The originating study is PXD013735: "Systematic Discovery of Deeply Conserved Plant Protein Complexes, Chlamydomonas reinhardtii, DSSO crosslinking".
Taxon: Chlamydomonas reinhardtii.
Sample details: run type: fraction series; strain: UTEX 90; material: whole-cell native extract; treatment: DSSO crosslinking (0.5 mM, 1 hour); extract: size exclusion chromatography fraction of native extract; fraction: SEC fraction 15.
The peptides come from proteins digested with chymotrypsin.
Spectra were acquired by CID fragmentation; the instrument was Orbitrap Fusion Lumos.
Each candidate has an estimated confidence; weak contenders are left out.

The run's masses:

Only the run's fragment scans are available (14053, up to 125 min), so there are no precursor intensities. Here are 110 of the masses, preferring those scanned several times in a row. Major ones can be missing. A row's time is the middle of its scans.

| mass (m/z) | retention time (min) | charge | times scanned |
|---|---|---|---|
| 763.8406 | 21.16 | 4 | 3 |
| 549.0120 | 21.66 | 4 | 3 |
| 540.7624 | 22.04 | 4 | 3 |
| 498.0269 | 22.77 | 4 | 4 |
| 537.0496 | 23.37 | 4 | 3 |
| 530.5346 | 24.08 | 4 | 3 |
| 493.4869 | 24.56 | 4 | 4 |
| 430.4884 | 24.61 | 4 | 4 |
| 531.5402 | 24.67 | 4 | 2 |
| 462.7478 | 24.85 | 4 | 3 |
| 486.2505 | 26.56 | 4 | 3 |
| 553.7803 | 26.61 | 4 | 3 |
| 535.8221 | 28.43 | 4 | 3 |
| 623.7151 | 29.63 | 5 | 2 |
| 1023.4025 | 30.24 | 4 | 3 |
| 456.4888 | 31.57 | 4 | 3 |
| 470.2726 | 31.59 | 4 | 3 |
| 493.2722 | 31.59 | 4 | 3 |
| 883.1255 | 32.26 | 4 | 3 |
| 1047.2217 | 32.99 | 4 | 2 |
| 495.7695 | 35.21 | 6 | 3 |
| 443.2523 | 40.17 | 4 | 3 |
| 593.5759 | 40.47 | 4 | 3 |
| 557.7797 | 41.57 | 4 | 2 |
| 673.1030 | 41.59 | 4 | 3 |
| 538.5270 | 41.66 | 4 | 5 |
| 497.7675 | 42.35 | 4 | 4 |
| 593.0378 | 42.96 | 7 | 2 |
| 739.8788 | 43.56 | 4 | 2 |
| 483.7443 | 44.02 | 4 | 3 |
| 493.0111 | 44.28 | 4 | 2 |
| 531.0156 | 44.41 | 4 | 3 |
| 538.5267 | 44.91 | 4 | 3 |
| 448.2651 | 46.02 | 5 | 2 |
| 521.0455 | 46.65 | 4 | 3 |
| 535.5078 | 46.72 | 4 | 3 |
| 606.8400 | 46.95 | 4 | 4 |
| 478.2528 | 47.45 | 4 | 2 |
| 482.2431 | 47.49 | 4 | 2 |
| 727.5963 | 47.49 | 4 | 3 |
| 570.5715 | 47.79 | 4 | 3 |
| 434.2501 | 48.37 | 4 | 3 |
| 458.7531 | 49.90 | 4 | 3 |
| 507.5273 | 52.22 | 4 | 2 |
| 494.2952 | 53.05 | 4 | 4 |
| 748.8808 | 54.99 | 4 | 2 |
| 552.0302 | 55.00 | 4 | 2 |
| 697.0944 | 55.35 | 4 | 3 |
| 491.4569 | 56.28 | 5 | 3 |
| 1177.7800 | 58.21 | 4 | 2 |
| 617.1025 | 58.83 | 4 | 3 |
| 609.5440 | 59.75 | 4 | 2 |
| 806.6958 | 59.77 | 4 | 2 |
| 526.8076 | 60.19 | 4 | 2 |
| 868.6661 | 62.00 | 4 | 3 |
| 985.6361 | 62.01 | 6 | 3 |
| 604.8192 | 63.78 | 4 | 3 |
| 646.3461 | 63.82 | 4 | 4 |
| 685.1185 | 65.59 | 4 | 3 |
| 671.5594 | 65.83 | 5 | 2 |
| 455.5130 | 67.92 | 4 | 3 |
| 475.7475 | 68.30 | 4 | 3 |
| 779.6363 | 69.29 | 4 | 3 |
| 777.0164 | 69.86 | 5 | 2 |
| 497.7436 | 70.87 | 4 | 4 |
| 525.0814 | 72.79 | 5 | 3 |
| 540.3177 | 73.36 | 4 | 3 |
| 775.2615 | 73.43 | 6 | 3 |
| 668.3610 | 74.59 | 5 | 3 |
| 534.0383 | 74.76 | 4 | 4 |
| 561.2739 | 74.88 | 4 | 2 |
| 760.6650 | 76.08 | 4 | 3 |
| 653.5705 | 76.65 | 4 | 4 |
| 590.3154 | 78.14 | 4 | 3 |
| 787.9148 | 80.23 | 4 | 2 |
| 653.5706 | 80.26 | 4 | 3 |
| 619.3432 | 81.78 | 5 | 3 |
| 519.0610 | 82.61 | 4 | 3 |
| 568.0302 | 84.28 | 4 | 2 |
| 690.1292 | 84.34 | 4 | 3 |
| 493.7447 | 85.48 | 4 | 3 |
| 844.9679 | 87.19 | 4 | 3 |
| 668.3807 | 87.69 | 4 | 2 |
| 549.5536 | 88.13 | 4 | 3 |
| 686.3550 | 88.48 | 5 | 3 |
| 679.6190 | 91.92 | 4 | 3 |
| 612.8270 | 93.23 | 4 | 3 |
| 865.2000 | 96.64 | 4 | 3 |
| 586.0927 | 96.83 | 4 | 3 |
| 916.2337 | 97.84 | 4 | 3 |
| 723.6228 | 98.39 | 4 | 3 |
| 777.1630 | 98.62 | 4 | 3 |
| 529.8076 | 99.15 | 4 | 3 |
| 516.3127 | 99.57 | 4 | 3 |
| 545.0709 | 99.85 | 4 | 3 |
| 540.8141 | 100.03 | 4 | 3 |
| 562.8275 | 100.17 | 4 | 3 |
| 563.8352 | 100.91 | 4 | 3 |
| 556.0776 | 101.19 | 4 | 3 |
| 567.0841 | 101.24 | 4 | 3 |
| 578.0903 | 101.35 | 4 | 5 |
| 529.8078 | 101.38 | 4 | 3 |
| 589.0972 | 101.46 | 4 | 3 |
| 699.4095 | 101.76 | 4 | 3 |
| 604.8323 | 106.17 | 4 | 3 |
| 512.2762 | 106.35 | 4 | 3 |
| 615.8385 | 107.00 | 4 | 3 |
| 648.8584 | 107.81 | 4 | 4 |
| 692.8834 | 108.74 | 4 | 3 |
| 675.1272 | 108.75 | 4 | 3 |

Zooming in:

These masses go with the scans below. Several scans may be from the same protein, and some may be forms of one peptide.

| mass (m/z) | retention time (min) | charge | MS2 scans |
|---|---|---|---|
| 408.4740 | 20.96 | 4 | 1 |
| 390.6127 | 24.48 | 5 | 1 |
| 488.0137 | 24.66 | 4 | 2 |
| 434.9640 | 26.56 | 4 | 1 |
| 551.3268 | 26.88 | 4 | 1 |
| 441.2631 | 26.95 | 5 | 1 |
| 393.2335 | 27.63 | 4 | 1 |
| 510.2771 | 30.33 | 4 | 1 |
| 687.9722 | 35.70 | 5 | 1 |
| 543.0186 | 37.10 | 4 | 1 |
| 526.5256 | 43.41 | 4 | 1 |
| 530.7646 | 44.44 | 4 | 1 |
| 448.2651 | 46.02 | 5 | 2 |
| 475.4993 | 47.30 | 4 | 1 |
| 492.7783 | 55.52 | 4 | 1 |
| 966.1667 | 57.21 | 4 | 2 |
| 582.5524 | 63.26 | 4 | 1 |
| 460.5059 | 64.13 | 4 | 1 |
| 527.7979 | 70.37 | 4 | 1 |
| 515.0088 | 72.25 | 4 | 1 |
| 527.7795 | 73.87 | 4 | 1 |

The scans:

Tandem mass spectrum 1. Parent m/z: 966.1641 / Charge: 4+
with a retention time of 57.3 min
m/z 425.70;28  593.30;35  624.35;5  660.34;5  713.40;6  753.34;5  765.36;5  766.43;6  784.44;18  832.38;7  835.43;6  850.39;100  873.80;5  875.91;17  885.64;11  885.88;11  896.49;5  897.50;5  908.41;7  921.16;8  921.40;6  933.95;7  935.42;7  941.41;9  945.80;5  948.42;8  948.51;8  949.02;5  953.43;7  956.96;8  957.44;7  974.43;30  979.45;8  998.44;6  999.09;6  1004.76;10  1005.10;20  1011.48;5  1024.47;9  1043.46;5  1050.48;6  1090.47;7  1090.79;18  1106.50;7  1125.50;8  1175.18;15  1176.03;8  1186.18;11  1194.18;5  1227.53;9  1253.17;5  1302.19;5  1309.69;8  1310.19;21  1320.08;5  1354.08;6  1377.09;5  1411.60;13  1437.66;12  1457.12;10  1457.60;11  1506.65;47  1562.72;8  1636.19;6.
Interpreted peaks: 425.70 y7++ | 593.30 y5+ | 660.34 b7+ | 753.34 y6+ | 832.38 y7-H2O+ | 850.39 y7+ | 1106.50 b12+ | 1125.50 b23++ | 1176.03 b24++ | 1186.18 y34+++ | 1227.53 b36+++ | 1377.09 b28++ | 1457.12 b29++ | 1506.65 b30++
Putative IDs:
  AYAPGTVGGC[Carbamidomethyl]TAC[Carbamidomethyl]PDGLTSREGATSAEDC[Carbamidomethyl]VPC[Carbamidomethyl]PRGTY [strong]
Protein: Tyrosine-protein kinase ephrin type A/B receptor-like domain-containing protein (CHLRE_14g630700v5, A0A2K3CYP3)

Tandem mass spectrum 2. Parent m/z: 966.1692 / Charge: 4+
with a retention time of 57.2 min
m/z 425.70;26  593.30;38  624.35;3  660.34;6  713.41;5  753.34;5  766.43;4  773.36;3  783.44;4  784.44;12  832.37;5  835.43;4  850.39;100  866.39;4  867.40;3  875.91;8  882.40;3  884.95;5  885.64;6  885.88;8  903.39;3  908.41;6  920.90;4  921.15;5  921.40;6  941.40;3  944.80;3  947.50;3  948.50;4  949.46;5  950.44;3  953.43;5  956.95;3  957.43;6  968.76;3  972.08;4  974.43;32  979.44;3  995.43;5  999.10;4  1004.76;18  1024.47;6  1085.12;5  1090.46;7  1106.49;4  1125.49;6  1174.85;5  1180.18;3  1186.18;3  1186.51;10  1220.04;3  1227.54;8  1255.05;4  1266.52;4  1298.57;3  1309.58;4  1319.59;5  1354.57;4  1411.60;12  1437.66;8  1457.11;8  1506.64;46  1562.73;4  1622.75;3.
Same precursor as scan 1 and at about the same time. Recurring here: that scan's b29++, b30++, b36+++, y5+, y6+, y7+, y7++ and y34+++.
Interpreted peaks: 425.70 y7++ | 593.30 y5+ | 660.34 b7+ | 753.34 y6+ | 832.37 y7-H2O+ | 850.39 y7+ | 949.46 y8+ | 1106.49 b12+ | 1125.49 b23++ | 1174.85 b34+++ | 1186.18 y34+++ | 1186.51 y34+++ iso1 | 1227.54 b36+++ | 1255.05 b26++ | 1266.52 b13+ | 1298.57 y24++ | 1319.59 b27++ | 1457.11 b29++ | 1506.64 b30++
Putative IDs:
  AYAPGTVGGC[Carbamidomethyl]TAC[Carbamidomethyl]PDGLTSREGATSAEDC[Carbamidomethyl]VPC[Carbamidomethyl]PRGTY [strong]
Protein: Tyrosine-protein kinase ephrin type A/B receptor-like domain-containing protein (CHLRE_14g630700v5, A0A2K3CYP3)

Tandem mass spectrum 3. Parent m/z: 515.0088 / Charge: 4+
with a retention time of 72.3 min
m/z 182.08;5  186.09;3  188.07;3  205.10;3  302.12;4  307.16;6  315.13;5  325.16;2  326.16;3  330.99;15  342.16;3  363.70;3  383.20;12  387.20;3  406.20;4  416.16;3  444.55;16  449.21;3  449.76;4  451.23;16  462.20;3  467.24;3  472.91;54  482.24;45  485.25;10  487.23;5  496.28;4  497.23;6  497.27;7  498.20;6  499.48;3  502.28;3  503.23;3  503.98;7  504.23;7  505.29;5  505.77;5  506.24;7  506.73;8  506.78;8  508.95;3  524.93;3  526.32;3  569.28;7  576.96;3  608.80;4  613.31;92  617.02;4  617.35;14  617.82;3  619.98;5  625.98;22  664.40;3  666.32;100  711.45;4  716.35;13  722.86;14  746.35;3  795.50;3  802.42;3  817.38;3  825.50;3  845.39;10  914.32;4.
Interpreted peaks: 182.08 y1+ | 307.16 y4++ | 363.70 y5++ | 406.20 b10+++ | 444.55 b11+++ | 467.24 y3-H2O+ | 482.24 b12+++ | 485.25 y3+ | 524.93 b13+++ | 576.96 b14+++ | 608.80 b10++ | 613.31 y4+ | 625.98 b15+++ | 666.32 b11++ | 722.86 b12++
Putative IDs:
  VTKDDERMLQDIQRFY [strong]
Protein: RNA helicase (CHLRE_06g298650v5, A0A2K3DQS2)

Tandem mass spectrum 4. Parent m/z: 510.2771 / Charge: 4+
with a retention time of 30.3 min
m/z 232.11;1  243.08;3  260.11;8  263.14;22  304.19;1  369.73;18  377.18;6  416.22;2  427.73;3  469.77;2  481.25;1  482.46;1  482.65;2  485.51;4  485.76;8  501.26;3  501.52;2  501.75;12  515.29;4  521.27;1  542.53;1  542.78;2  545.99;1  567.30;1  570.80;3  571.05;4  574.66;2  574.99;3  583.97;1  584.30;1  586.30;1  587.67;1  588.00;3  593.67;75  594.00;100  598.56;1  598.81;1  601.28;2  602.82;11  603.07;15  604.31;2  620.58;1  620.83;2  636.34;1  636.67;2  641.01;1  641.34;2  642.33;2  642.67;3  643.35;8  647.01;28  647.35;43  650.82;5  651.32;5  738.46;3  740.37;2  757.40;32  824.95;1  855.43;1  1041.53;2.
Interpreted peaks: 232.11 a2+ | 260.11 b2+ | 369.73 y6++ | 469.77 y8++ | 485.51 y17++++ | 485.76 y17++++ iso1 | 574.66 y15+++ | 574.99 y15+++ iso1 | 586.30 b11++ | 593.67 y16+++ | 594.00 y16+++ iso1 | 636.34 b17+++ | 636.67 b17+++ iso1 | 647.01 y17+++ | 647.35 y17+++ iso1 | 650.82 b12++ | 651.32 b12++ iso1 | 738.46 y6+
Putative IDs:
  VC[Carbamidomethyl]GSQIRIGEAEPPRQKL [strong]
Protein: Pherophorin domain-containing protein (CHLRE_06g258800v5, A0A2K3DMI5)

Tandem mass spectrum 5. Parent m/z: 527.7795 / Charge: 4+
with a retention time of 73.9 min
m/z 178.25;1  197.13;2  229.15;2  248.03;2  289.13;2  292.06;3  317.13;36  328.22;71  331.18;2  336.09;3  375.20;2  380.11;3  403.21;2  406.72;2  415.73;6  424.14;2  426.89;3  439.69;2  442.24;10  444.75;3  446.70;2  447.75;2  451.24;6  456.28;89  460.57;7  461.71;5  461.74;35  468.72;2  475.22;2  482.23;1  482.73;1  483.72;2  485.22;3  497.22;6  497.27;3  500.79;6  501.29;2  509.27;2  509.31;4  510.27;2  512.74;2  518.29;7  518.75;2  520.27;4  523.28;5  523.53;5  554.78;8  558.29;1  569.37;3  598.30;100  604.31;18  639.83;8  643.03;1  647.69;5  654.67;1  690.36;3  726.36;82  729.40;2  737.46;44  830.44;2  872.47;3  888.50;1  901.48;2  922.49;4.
Interpreted peaks: 289.13 b2+ | 375.20 y6++ | 403.21 y10+++ | 406.72 b7-H2O++ | 415.73 b7++ | 426.89 y11+++ | 442.24 b8-H2O++ | 451.24 b8++ | 460.57 y12+++ | 497.27 y8++ | 523.28 p-H2O++++ | 523.53 p-NH3++++ | 554.78 y9++ | 558.29 b10++ | 604.31 y10++ | 639.83 y11++ | 690.36 y12++ | 729.40 b6+ | 830.44 b7+ | 901.48 b8+
Putative IDs:
  KC[Carbamidomethyl]LLDVTAVDFPERAARF [strong]
Protein: NADH:ubiquinone oxidoreductase 30kDa subunit domain-containing protein (CHLRE_07g327400v5, A8IHL3)

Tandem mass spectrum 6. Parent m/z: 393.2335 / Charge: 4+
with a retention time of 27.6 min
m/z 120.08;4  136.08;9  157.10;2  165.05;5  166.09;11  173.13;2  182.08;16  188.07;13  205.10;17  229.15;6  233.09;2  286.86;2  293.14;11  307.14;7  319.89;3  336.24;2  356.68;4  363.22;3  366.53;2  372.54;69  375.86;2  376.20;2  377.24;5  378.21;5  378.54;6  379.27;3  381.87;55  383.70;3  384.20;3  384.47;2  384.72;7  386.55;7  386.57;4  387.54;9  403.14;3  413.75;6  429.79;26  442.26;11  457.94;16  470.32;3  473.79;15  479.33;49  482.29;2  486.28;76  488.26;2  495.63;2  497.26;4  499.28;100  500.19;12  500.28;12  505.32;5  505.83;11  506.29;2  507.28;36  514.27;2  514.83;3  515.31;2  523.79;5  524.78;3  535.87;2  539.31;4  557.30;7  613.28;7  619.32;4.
Interpreted peaks: 286.86 y8+++ | 319.89 y9+++ | 379.27 y7++ | 403.14 b3+ | 429.79 y8++ | 470.32 y9-H2O++ | 479.33 y9++ | 500.19 b4+ | 535.87 y10++ | 613.28 b5+
Putative IDs:
  C[Carbamidomethyl]NQPLVTIAKGKKL [strong]
Protein: Ferroxidase-like protein (FOX1, Q8LL91)

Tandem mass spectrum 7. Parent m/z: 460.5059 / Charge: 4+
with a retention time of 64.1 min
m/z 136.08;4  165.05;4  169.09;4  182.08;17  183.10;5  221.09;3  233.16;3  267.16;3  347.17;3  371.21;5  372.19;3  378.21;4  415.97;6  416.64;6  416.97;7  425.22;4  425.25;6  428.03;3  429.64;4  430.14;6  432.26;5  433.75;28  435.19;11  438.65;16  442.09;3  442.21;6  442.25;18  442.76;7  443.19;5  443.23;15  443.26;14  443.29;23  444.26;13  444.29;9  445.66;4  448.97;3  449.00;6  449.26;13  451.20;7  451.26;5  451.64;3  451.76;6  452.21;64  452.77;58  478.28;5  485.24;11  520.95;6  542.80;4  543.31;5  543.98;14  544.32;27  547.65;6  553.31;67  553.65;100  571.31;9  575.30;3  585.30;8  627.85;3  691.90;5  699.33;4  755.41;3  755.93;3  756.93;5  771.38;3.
Interpreted peaks: 136.08 imm. Y | 182.08 y1+ | 378.21 y6++ | 478.28 b8++ | 542.80 b9++ | 543.31 b9++ iso1 | 553.31 b14+++ | 553.65 b14+++ iso1 | 571.31 b10++ | 585.30 y4+ | 627.85 b11++ | 691.90 b12++ | 755.41 y6+ | 755.93 b13++
Putative IDs:
  VKRDELTLEGIKQFY [very strong]
Protein: RNA helicase (CHLRE_06g298650v5, A0A2K3DQS2)

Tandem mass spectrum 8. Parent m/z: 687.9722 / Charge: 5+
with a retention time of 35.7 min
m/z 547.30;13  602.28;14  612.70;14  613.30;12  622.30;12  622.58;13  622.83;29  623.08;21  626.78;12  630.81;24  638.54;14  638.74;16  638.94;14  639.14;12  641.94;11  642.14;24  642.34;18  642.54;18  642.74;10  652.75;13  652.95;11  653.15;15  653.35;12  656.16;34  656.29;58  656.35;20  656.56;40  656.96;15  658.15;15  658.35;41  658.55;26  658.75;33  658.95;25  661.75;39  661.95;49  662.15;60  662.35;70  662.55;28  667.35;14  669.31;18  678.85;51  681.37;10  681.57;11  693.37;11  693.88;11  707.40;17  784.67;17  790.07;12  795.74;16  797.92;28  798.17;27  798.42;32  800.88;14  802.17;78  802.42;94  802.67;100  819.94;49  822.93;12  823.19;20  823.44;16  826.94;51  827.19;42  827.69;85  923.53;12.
Interpreted peaks: 612.70 y18+++ | 622.30 b11-NH3++ | 630.81 b11++ | 662.35 y31^5 | 662.55 y31^5 iso1 | 667.35 b6+ | 795.74 b21+++ | 800.88 b14++ | 923.53 y10+
Putative IDs:
  KGTKHDHEAQQPQDITKEISIKPKNGPGAAVL [weak]
Protein: Uncharacterized protein (CHLRE_06g264350v5, A8HWZ6), if the peptide is right

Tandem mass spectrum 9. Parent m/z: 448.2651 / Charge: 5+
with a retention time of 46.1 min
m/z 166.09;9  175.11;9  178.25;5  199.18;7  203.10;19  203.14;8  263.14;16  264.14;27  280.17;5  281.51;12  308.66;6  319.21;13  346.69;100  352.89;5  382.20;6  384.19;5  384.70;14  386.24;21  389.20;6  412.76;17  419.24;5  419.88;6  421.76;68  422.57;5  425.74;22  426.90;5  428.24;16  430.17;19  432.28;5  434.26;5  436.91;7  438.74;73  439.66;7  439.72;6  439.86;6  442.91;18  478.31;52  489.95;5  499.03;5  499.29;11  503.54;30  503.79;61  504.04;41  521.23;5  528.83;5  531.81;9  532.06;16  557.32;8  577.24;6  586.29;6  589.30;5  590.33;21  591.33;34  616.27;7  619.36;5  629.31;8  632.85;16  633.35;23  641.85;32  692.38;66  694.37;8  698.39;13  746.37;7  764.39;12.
Interpreted peaks: 199.18 a2+ | 281.51 y8+++ | 319.21 y9+++ | 352.89 y10+++ | 386.24 y7++ | 421.76 y8++ | 428.24 b11+++ | 478.31 y9++ | 528.83 y10++ | 591.33 b10++ | 632.85 b11-H2O++ | 633.35 b11-H2O++ iso1 | 641.85 b11++ | 698.39 b12++
Putative IDs:
  LITKEERPDVTLAGRNIAKL [weak]
Protein: Large ribosomal subunit protein uL4c (CHLRE_11g479500v5, Q84U22), if the peptide is right

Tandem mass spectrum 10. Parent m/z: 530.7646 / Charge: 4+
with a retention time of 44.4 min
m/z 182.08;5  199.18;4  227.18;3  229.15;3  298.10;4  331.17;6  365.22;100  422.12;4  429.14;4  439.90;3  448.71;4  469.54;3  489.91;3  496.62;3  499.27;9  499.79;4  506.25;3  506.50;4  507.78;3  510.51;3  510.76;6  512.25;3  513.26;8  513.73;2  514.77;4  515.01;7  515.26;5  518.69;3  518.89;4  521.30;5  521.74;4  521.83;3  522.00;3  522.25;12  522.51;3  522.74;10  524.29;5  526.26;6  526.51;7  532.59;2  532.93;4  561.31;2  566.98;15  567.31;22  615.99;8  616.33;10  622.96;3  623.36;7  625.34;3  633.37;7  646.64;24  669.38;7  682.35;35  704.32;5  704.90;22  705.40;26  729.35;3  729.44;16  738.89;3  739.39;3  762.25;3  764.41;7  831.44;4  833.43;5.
Interpreted peaks: 422.12 b3+ | 514.77 p-CH4SO++++ | 515.01 p-CH4SO++++ iso1 | 515.26 p-CH4SO++++ iso2 | 526.26 p-H2O++++ | 526.51 p-NH3++++ | 566.98 y15+++ | 567.31 y15+++ iso1 | 615.99 y16+++ | 616.33 y16+++ iso1 | 623.36 y10++ | 762.25 b7+
Putative IDs:
  C[Carbamidomethyl]NM[Oxidation]PDGAITIKTGERVRW [weak]
Protein: Ferroxidase-like protein (FOX1, Q8LL91), if the peptide is right

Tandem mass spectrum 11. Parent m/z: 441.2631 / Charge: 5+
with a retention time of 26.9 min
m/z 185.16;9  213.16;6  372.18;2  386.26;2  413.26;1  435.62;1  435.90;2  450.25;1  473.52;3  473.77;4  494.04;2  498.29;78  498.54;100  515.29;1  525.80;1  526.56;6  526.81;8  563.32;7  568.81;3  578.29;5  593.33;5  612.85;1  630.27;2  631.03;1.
Interpreted peaks: 185.16 a2+ | 213.16 b2+ | 473.77 y9-NH3++ | 525.80 y10++ | 593.33 y17+++ | 631.03 y18+++
Putative IDs:
  VIVINADKVTVSGKKPAAKTY [weak]
Protein: Uncharacterized protein (CHLRE_06g264350v5, A8HWZ6), if the peptide is right

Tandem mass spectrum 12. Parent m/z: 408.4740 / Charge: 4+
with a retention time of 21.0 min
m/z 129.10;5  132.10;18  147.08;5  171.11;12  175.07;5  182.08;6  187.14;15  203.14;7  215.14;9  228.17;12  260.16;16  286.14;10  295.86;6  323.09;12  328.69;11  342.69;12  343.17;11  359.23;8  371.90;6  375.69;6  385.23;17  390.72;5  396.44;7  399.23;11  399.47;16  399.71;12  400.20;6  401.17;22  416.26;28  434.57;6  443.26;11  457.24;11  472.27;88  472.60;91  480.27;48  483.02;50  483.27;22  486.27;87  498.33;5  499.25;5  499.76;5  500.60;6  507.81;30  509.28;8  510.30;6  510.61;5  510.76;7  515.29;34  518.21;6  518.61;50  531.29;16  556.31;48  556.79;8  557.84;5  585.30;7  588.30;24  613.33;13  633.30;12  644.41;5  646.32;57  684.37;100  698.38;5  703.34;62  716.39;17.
Interpreted peaks: 132.10 y1+ | 147.08 a2+ | 175.07 b2+ | 203.14 y2+ | 295.86 y9+++ | 371.90 y11+++ | 443.26 y13+++ | 486.27 y14+++ | 500.60 b15+++ | 507.81 y10++ | 515.29 y15+++ | 518.21 b5+ | 556.79 b11-H2O++
Putative IDs:
  SSEDVVEGKKAARAAL [strong]
  LTAQQRLAM[Oxidation]ADGRIA [very weak]
Protein: starch synthase (CHLRE_06g282000v5, A0A2K3DPQ2)

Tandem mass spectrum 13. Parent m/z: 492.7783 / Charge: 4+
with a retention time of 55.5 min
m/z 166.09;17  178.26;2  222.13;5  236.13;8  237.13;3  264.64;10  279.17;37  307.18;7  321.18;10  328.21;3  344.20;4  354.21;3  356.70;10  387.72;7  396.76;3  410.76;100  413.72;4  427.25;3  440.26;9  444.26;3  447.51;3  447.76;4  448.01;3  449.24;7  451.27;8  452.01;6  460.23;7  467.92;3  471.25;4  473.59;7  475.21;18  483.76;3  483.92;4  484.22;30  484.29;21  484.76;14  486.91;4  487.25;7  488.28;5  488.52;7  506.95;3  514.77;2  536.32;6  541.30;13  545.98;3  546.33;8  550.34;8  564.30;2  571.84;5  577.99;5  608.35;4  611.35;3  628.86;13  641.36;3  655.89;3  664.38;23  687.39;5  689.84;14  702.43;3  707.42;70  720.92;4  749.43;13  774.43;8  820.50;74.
Interpreted peaks: 236.13 b4++ | 237.13 b2+ | 264.64 b5++ | 321.18 b6++ | 344.20 y5++ | 356.70 b7++ | 387.72 y6++ | 413.72 b8++ | 444.26 y7++ | 449.24 b9++ | 451.27 y3+ | 471.25 b4+ | 473.59 b14+++ | 484.76 b10++ | 488.28 p-H2O++++ | 488.52 p-NH3++++ | 536.32 y9++ | 541.30 b11++ | 550.34 y4+ | 571.84 y10++ | 577.99 y16+++ | 628.86 y11++ | 641.36 b6+ | 664.38 y12++ | 687.39 y5+ | 720.92 y13++ | 749.43 y14++ | 774.43 y6+
Putative IDs:
  HVPHGLANAALISHVIRY [very strong]
Protein: alcohol dehydrogenase (adhE, Q1RS84)

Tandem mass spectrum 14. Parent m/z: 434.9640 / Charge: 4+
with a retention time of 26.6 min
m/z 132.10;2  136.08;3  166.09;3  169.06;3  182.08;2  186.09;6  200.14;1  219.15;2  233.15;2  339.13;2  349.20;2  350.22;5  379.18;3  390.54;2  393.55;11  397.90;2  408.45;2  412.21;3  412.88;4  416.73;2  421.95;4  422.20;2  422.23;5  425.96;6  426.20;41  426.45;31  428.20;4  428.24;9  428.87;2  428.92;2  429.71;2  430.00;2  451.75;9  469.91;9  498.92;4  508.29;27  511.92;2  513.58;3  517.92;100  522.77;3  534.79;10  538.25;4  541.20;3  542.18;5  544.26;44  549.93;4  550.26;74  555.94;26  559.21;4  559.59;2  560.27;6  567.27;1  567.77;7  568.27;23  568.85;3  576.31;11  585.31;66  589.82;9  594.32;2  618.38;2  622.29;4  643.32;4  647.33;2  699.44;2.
Interpreted peaks: 136.08 imm. Y | 169.06 b2-NH3+ | 182.08 y1+ | 186.09 b2+ | 393.55 y9+++ | 451.75 y7++ | 469.91 y11+++ | 498.92 y12+++ | 508.29 y8++ | 517.92 y13+++ | 541.20 b6-H2O+ | 542.18 b6-NH3+ | 555.94 y14+++ | 559.21 b6+ | 589.82 y9++ | 647.33 y10++
Putative IDs:
  ANGSNDYLAREKVHY [very strong]
Protein: alcohol dehydrogenase (adhE, Q1RS84)

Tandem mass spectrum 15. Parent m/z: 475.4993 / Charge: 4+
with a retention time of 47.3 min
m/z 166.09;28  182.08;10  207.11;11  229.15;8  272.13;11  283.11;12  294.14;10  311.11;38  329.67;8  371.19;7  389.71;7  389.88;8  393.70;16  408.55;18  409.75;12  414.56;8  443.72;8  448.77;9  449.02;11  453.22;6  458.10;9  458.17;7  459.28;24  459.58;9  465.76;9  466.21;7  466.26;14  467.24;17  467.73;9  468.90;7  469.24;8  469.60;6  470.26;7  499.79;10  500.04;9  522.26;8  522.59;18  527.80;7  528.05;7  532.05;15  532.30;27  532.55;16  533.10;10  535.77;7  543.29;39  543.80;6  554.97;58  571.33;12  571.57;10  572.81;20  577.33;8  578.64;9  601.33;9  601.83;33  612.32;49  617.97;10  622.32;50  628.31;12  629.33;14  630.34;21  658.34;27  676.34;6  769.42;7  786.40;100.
Interpreted peaks: 166.09 y1+ | 272.13 b2+ | 329.67 b5-H2O++ | 408.55 y11+++ | 535.77 b9++ | 543.29 y14+++ | 578.64 b15+++ | 612.32 y11++ | 676.34 b5+
Putative IDs:
  RDFKEPPEAVADKIHF [moderate]
Protein: CCR4-NOT transcription complex subunit 1 (CHLRE_14g632950v5, A0A2K3CYY3), if the peptide is right

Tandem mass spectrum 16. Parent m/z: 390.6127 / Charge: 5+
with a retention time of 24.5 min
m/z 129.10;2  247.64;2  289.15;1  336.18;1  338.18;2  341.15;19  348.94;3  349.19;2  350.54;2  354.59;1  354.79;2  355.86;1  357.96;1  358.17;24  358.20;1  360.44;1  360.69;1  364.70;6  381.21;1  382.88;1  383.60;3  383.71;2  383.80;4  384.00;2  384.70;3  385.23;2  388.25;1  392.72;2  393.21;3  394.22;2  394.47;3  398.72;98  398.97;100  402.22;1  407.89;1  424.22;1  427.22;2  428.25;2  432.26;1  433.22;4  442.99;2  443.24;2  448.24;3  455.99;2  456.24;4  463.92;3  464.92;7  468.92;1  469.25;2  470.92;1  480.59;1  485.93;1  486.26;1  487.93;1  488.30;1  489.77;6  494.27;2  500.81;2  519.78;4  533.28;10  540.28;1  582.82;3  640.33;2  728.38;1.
Interpreted peaks: 247.64 y4++ | 289.15 y7+++ | 338.18 y2+ | 341.15 b3-NH3+ | 355.86 y9+++ | 358.17 b3+ | 364.70 y6++ | 384.70 b7-NH3++ | 393.21 b7++ | 407.89 b11+++ | 427.22 y11+++ | 428.25 int(DAKI) | 433.22 y7++ | 464.92 y12+++ | 485.93 b13+++ | 486.26 b9++ | 489.77 y8++ | 494.27 y4+ | 533.28 y9++ | 540.28 b5-NH3+ | 582.82 y10++ | 640.33 y11++ | 728.38 y6+
Putative IDs:
  KNDAKIDVSLHPHGVRY [very strong]
Protein: Ferroxidase-like protein (FOX1, Q8LL91)

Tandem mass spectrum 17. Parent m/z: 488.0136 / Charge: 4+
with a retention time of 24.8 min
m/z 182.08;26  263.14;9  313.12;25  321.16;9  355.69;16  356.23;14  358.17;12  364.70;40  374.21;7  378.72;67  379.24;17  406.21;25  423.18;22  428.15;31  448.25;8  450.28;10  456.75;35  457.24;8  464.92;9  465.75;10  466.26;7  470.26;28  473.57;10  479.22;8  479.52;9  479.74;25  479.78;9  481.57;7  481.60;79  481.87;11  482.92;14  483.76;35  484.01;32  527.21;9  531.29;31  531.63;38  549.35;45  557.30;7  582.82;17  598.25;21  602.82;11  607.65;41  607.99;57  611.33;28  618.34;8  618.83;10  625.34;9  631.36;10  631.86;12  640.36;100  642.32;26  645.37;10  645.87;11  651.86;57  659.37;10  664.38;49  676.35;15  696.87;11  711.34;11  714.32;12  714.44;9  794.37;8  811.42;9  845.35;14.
Same neutral mass as scan 16, at another charge and at about the same time. Recurring here: scan 16's b3+, y6++, y10++ and y12+++.
Interpreted peaks: 182.08 y1+ | 358.17 b3+ | 364.70 y6++ | 464.92 y12+++ | 483.76 p-NH3++++ | 484.01 p-NH3++++ iso1 | 531.29 y14+++ | 531.63 y14+++ iso1 | 557.30 b5+ | 582.82 y10++ | 602.82 b11-NH3++ | 607.65 y16+++ | 607.99 y16+++ iso1 | 611.33 b11++ | 696.87 y12++
Putative IDs:
  KNDAKIDVSLHPHGVRY [strong]
Protein: Ferroxidase-like protein (FOX1, Q8LL91)

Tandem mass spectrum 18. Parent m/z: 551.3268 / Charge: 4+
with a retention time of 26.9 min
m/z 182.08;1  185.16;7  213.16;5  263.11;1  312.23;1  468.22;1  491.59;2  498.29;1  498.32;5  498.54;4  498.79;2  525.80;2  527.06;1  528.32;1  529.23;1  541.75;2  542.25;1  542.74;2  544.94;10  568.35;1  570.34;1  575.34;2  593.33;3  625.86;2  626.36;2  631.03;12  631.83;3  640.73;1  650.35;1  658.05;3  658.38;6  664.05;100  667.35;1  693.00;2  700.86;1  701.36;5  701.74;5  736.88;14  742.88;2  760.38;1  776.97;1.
Interpreted peaks: 182.08 y1+ | 185.16 a2+ | 213.16 b2+ | 312.23 b3+ | 498.29 y19++++ | 525.80 y10++ | 575.34 y11++ | 593.33 y17+++ | 625.86 y12++ | 626.36 y12++ iso1 | 631.03 y18+++ | 640.73 b19+++ | 650.35 y6+ | 664.05 y19+++ | 701.74 y20+++ | 776.97 b15++
Putative IDs:
  VIVINADKVTVSGKKPAAKTY [very strong]
Protein: Uncharacterized protein (CHLRE_06g264350v5, A8HWZ6)

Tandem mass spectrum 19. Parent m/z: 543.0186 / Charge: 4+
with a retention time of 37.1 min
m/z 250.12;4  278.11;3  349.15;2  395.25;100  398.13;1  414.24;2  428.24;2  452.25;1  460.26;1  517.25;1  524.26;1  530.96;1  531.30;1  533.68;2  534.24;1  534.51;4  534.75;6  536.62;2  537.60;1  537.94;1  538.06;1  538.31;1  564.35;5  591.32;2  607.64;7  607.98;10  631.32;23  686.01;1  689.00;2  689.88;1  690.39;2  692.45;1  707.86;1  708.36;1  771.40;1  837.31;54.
Interpreted peaks: 250.12 a2+ | 278.11 b2+ | 349.15 b3+ | 452.25 y4+ | 607.64 y16+++ | 607.98 y16+++ iso1 | 631.32 y17+++
Putative IDs:
  NYAPSGRNKC[Carbamidomethyl]FPPDLAAKY [weak]
Protein: Ferroxidase-like protein (FOX1, Q8LL91), if the peptide is right

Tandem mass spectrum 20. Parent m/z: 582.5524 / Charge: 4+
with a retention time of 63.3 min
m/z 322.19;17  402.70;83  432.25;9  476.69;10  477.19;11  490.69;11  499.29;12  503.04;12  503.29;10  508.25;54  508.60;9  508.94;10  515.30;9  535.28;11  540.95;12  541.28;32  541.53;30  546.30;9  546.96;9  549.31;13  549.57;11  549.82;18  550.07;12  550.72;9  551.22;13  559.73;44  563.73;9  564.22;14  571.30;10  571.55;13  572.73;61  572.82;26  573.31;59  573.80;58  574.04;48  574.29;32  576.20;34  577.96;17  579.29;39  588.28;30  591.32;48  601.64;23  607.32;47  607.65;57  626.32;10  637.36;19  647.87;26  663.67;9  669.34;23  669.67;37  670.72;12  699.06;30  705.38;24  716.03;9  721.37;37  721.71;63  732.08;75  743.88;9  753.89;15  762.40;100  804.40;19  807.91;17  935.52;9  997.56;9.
Interpreted peaks: 322.19 y2+ | 402.70 y7++ | 432.25 b12+++ | 508.25 y4+ | 508.60 b14+++ | 508.94 b14+++ iso1 | 540.95 b15+++ | 579.29 y5+ | 591.32 b11++ | 607.32 b17+++ | 607.65 b17+++ iso1 | 626.32 b18+++ | 647.87 b12++ | 669.34 b19+++ | 669.67 b19+++ iso1 | 705.38 b13++ | 721.37 b20+++ | 721.71 b20+++ iso1 | 753.89 b14-NH3++ | 762.40 b14++ | 804.40 y7+
Putative IDs:
  RRVADNLADAVLDNPQAGERF [very strong]
Protein: MI domain-containing protein (CHLRE_09g415800v5, A0A2K3DG12)

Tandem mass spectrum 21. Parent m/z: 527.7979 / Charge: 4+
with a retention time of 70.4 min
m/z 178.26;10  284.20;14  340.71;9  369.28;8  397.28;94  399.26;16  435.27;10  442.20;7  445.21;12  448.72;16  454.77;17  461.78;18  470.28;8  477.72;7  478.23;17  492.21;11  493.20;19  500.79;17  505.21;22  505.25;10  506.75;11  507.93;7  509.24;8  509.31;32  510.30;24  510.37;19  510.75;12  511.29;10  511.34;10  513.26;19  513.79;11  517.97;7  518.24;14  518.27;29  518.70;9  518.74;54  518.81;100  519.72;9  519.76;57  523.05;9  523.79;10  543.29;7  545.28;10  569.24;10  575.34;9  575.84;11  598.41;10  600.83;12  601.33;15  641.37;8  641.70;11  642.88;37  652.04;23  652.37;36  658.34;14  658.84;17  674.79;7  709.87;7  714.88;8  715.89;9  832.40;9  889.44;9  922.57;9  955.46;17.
Interpreted peaks: 340.71 b7++ | 454.77 b9++ | 575.34 b11++ | 575.84 b11++ iso1 | 600.83 y11++ | 601.33 y11++ iso1 | 652.04 y18+++ | 652.37 y18+++ iso1 | 658.34 y12++ | 658.84 y12++ iso1 | 714.88 y13++
Putative IDs:
  GPAARKVLDQLVAAGKRDGW [strong]
Protein: MI domain-containing protein (CHLRE_09g415800v5, A0A2K3DG12)

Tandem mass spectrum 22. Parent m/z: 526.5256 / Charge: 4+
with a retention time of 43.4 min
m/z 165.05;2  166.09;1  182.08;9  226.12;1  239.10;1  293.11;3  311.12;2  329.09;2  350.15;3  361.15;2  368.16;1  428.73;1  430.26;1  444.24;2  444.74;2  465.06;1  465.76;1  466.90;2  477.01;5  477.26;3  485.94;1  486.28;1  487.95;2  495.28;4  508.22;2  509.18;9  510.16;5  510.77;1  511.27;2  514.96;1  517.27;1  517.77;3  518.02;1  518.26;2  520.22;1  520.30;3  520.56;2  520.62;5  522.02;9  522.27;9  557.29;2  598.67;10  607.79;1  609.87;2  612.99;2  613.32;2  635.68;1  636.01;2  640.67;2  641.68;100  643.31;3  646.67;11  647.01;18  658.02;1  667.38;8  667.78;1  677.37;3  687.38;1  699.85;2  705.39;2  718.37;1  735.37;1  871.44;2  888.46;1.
Interpreted peaks: 166.09 y1+ | 466.90 b14+++ | 522.02 p-H2O++++ | 522.27 p-NH3++++ | 607.79 b12++ | 612.99 b19+++ | 613.32 b19+++ iso1 | 643.31 b13++ | 646.67 b20+++ | 647.01 b20+++ iso1 | 687.38 y7-H2O+ | 699.85 b14++ | 705.39 y7+ | 735.37 b15++
Putative IDs:
  RQAGADADKATEALAKAPATF [weak]
Protein: RanBD1 domain-containing protein (CHLRE_01g049550v5, A0A2K3E7Z1), if the peptide is right

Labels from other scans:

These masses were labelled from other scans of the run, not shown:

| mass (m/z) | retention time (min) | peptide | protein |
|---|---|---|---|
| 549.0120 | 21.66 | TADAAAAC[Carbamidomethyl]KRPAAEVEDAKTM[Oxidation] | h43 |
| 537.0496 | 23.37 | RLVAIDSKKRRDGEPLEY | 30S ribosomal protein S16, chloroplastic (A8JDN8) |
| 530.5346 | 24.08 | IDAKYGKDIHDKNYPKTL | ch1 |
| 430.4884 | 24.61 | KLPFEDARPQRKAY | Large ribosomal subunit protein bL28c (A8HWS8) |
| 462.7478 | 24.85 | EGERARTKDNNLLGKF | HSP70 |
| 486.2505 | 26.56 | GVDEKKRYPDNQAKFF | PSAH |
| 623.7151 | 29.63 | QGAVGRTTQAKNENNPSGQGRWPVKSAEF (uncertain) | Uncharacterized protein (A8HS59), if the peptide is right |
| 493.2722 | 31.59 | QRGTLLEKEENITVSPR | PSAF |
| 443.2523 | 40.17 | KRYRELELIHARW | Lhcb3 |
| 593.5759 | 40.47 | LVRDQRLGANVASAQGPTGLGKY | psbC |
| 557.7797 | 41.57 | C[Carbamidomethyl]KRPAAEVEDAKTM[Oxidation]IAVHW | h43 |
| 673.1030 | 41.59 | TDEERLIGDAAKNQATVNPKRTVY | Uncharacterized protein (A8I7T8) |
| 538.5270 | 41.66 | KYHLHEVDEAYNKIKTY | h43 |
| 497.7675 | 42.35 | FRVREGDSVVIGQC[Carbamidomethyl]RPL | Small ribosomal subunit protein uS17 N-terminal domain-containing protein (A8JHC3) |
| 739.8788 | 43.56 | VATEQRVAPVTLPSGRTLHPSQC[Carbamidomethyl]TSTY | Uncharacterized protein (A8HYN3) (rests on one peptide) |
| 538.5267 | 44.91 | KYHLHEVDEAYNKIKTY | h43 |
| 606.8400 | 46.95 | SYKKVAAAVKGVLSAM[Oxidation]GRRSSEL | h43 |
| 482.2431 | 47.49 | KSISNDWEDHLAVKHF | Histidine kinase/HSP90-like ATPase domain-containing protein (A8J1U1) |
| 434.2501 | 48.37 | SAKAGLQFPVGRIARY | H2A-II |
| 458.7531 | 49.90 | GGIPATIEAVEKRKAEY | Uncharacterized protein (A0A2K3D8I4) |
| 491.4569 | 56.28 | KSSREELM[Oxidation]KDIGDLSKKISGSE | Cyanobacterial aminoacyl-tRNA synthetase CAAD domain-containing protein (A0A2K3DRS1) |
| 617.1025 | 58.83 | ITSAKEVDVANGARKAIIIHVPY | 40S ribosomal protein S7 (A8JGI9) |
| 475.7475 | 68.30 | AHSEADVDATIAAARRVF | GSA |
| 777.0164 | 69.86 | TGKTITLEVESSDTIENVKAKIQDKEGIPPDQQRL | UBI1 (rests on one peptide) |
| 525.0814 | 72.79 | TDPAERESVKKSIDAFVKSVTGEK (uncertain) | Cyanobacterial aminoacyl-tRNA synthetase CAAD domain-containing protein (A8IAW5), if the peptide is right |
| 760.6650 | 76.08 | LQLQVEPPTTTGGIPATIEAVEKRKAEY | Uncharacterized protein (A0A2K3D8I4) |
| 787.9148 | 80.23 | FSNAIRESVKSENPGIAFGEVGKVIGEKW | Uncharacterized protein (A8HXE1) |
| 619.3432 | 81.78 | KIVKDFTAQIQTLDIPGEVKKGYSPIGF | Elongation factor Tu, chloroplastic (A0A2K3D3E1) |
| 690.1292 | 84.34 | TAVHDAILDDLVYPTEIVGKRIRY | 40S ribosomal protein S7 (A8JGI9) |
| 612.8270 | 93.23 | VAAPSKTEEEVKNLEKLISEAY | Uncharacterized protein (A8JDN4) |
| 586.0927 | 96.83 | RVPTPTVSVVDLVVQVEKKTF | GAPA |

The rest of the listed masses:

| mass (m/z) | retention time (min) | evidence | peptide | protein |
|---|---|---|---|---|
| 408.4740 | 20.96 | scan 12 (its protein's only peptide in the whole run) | SSEDVVEGKKAARAAL | starch synthase (A0A2K3DPQ2) (rests on one peptide) |
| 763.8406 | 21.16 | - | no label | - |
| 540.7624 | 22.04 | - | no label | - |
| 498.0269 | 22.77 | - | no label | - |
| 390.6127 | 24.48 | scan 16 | KNDAKIDVSLHPHGVRY | FOX1 |
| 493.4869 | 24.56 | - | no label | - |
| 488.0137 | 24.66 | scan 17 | KNDAKIDVSLHPHGVRY | FOX1 |
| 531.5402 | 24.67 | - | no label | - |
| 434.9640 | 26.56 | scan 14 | ANGSNDYLAREKVHY | adhE |
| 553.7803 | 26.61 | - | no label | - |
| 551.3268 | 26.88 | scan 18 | VIVINADKVTVSGKKPAAKTY | Uncharacterized protein (A8HWZ6) |
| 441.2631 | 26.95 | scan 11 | VIVINADKVTVSGKKPAAKTY (uncertain) | Uncharacterized protein (A8HWZ6), if the peptide is right |
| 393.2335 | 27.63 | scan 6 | C[Carbamidomethyl]NQPLVTIAKGKKL | FOX1 |
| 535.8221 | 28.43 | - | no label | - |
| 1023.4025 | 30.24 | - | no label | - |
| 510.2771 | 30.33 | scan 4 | VC[Carbamidomethyl]GSQIRIGEAEPPRQKL | Pherophorin domain-containing protein (A0A2K3DMI5) |
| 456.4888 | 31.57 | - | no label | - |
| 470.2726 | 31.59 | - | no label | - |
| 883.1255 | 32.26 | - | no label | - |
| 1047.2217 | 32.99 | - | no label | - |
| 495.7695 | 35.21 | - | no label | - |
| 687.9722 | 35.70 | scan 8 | KGTKHDHEAQQPQDITKEISIKPKNGPGAAVL (uncertain) | Uncharacterized protein (A8HWZ6), if the peptide is right |
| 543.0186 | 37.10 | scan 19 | NYAPSGRNKC[Carbamidomethyl]FPPDLAAKY (uncertain) | FOX1, if the peptide is right |
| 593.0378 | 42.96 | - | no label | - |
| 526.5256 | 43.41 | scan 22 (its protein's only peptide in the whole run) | RQAGADADKATEALAKAPATF (uncertain) | RanBD1 domain-containing protein (A0A2K3E7Z1), if the peptide is right (rests on one peptide) |
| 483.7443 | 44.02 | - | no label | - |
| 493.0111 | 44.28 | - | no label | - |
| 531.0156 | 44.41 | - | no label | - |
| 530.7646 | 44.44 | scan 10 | C[Carbamidomethyl]NM[Oxidation]PDGAITIKTGERVRW (uncertain) | FOX1, if the peptide is right |
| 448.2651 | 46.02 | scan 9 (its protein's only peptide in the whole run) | LITKEERPDVTLAGRNIAKL (uncertain) | Large ribosomal subunit protein uL4c (Q84U22), if the peptide is right (rests on one peptide) |
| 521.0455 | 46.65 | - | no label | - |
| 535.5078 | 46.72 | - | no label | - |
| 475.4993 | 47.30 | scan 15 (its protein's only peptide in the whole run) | RDFKEPPEAVADKIHF (uncertain) | CCR4-NOT transcription complex subunit 1 (A0A2K3CYY3), if the peptide is right (rests on one peptide) |
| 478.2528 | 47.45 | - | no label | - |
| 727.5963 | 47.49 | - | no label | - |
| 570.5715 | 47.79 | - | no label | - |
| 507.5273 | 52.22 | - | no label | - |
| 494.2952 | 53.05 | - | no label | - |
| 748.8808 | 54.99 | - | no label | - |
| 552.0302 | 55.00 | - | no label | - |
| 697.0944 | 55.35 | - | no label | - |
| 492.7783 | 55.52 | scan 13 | HVPHGLANAALISHVIRY | adhE |
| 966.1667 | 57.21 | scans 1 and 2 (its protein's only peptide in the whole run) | AYAPGTVGGC[Carbamidomethyl]TAC[Carbamidomethyl]PDGLTSREGATSAEDC[Carbamidomethyl]VPC[Carbamidomethyl]PRGTY | Tyrosine-protein kinase ephrin type A/B receptor-like domain-containing protein (A0A2K3CYP3) (rests on one peptide) |
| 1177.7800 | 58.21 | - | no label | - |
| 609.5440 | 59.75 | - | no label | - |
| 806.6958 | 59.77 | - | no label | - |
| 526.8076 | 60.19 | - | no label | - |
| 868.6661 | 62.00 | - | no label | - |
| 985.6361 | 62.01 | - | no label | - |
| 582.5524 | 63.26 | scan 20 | RRVADNLADAVLDNPQAGERF | MI domain-containing protein (A0A2K3DG12) |
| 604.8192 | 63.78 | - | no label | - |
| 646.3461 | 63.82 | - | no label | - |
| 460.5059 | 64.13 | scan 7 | VKRDELTLEGIKQFY | RNA helicase (A0A2K3DQS2) |
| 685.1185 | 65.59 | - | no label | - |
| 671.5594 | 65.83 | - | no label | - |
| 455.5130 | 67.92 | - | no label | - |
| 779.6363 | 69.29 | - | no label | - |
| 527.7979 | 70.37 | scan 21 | GPAARKVLDQLVAAGKRDGW | MI domain-containing protein (A0A2K3DG12) |
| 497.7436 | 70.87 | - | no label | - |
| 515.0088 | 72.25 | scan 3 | VTKDDERMLQDIQRFY | RNA helicase (A0A2K3DQS2) |
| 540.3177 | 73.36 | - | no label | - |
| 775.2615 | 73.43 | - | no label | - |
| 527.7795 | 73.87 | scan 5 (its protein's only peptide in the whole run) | KC[Carbamidomethyl]LLDVTAVDFPERAARF | NADH:ubiquinone oxidoreductase 30kDa subunit domain-containing protein (A8IHL3) (rests on one peptide) |
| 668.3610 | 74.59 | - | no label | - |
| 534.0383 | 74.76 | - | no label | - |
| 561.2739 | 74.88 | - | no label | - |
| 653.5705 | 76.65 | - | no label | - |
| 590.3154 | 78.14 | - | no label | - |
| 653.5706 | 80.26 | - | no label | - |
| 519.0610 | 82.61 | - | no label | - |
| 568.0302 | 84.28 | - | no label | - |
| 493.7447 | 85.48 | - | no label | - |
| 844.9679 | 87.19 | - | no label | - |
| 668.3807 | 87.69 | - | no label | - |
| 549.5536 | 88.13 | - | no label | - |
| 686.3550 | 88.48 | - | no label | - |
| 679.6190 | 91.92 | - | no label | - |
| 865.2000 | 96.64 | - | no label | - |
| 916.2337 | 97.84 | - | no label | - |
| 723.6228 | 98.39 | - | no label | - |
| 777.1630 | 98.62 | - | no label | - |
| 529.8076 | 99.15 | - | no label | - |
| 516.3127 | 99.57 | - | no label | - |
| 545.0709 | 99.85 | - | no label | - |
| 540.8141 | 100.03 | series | likely a PEG-type polymer or detergent, in a series 44.026 Da apart in neutral mass | - |
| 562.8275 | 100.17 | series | likely a PEG-type polymer or detergent, in a series 44.026 Da apart in neutral mass | - |
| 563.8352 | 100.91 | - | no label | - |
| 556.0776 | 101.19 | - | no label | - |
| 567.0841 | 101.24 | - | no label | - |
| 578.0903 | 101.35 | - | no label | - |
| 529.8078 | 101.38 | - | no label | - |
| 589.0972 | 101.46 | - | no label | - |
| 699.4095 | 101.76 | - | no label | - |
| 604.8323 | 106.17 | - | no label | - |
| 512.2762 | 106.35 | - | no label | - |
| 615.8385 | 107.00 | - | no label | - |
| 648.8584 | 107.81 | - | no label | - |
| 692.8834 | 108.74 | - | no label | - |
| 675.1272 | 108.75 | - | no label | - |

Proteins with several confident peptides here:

- Scans 3 and 7: 2 peptides of RNA helicase (CHLRE_06g298650v5, A0A2K3DQS2). These scans cover residues 294-308 and 434-449 of its 464 residues.
- Scans 6, 16 and 17: 2 peptides of Ferroxidase-like protein (FOX1, Q8LL91). These scans cover residues 529-545 and 1052-1065 of its 1142 residues. Scans 10 and 19 may belong here too.
- Scans 13 and 14: 2 peptides of alcohol dehydrogenase (adhE, Q1RS84). These scans cover residues 765-779 and 808-825 of its 954 residues.
- Scans 20 and 21: 2 peptides of MI domain-containing protein (CHLRE_09g415800v5, A0A2K3DG12). These scans cover residues 362-382 and 737-756 of its 760 residues.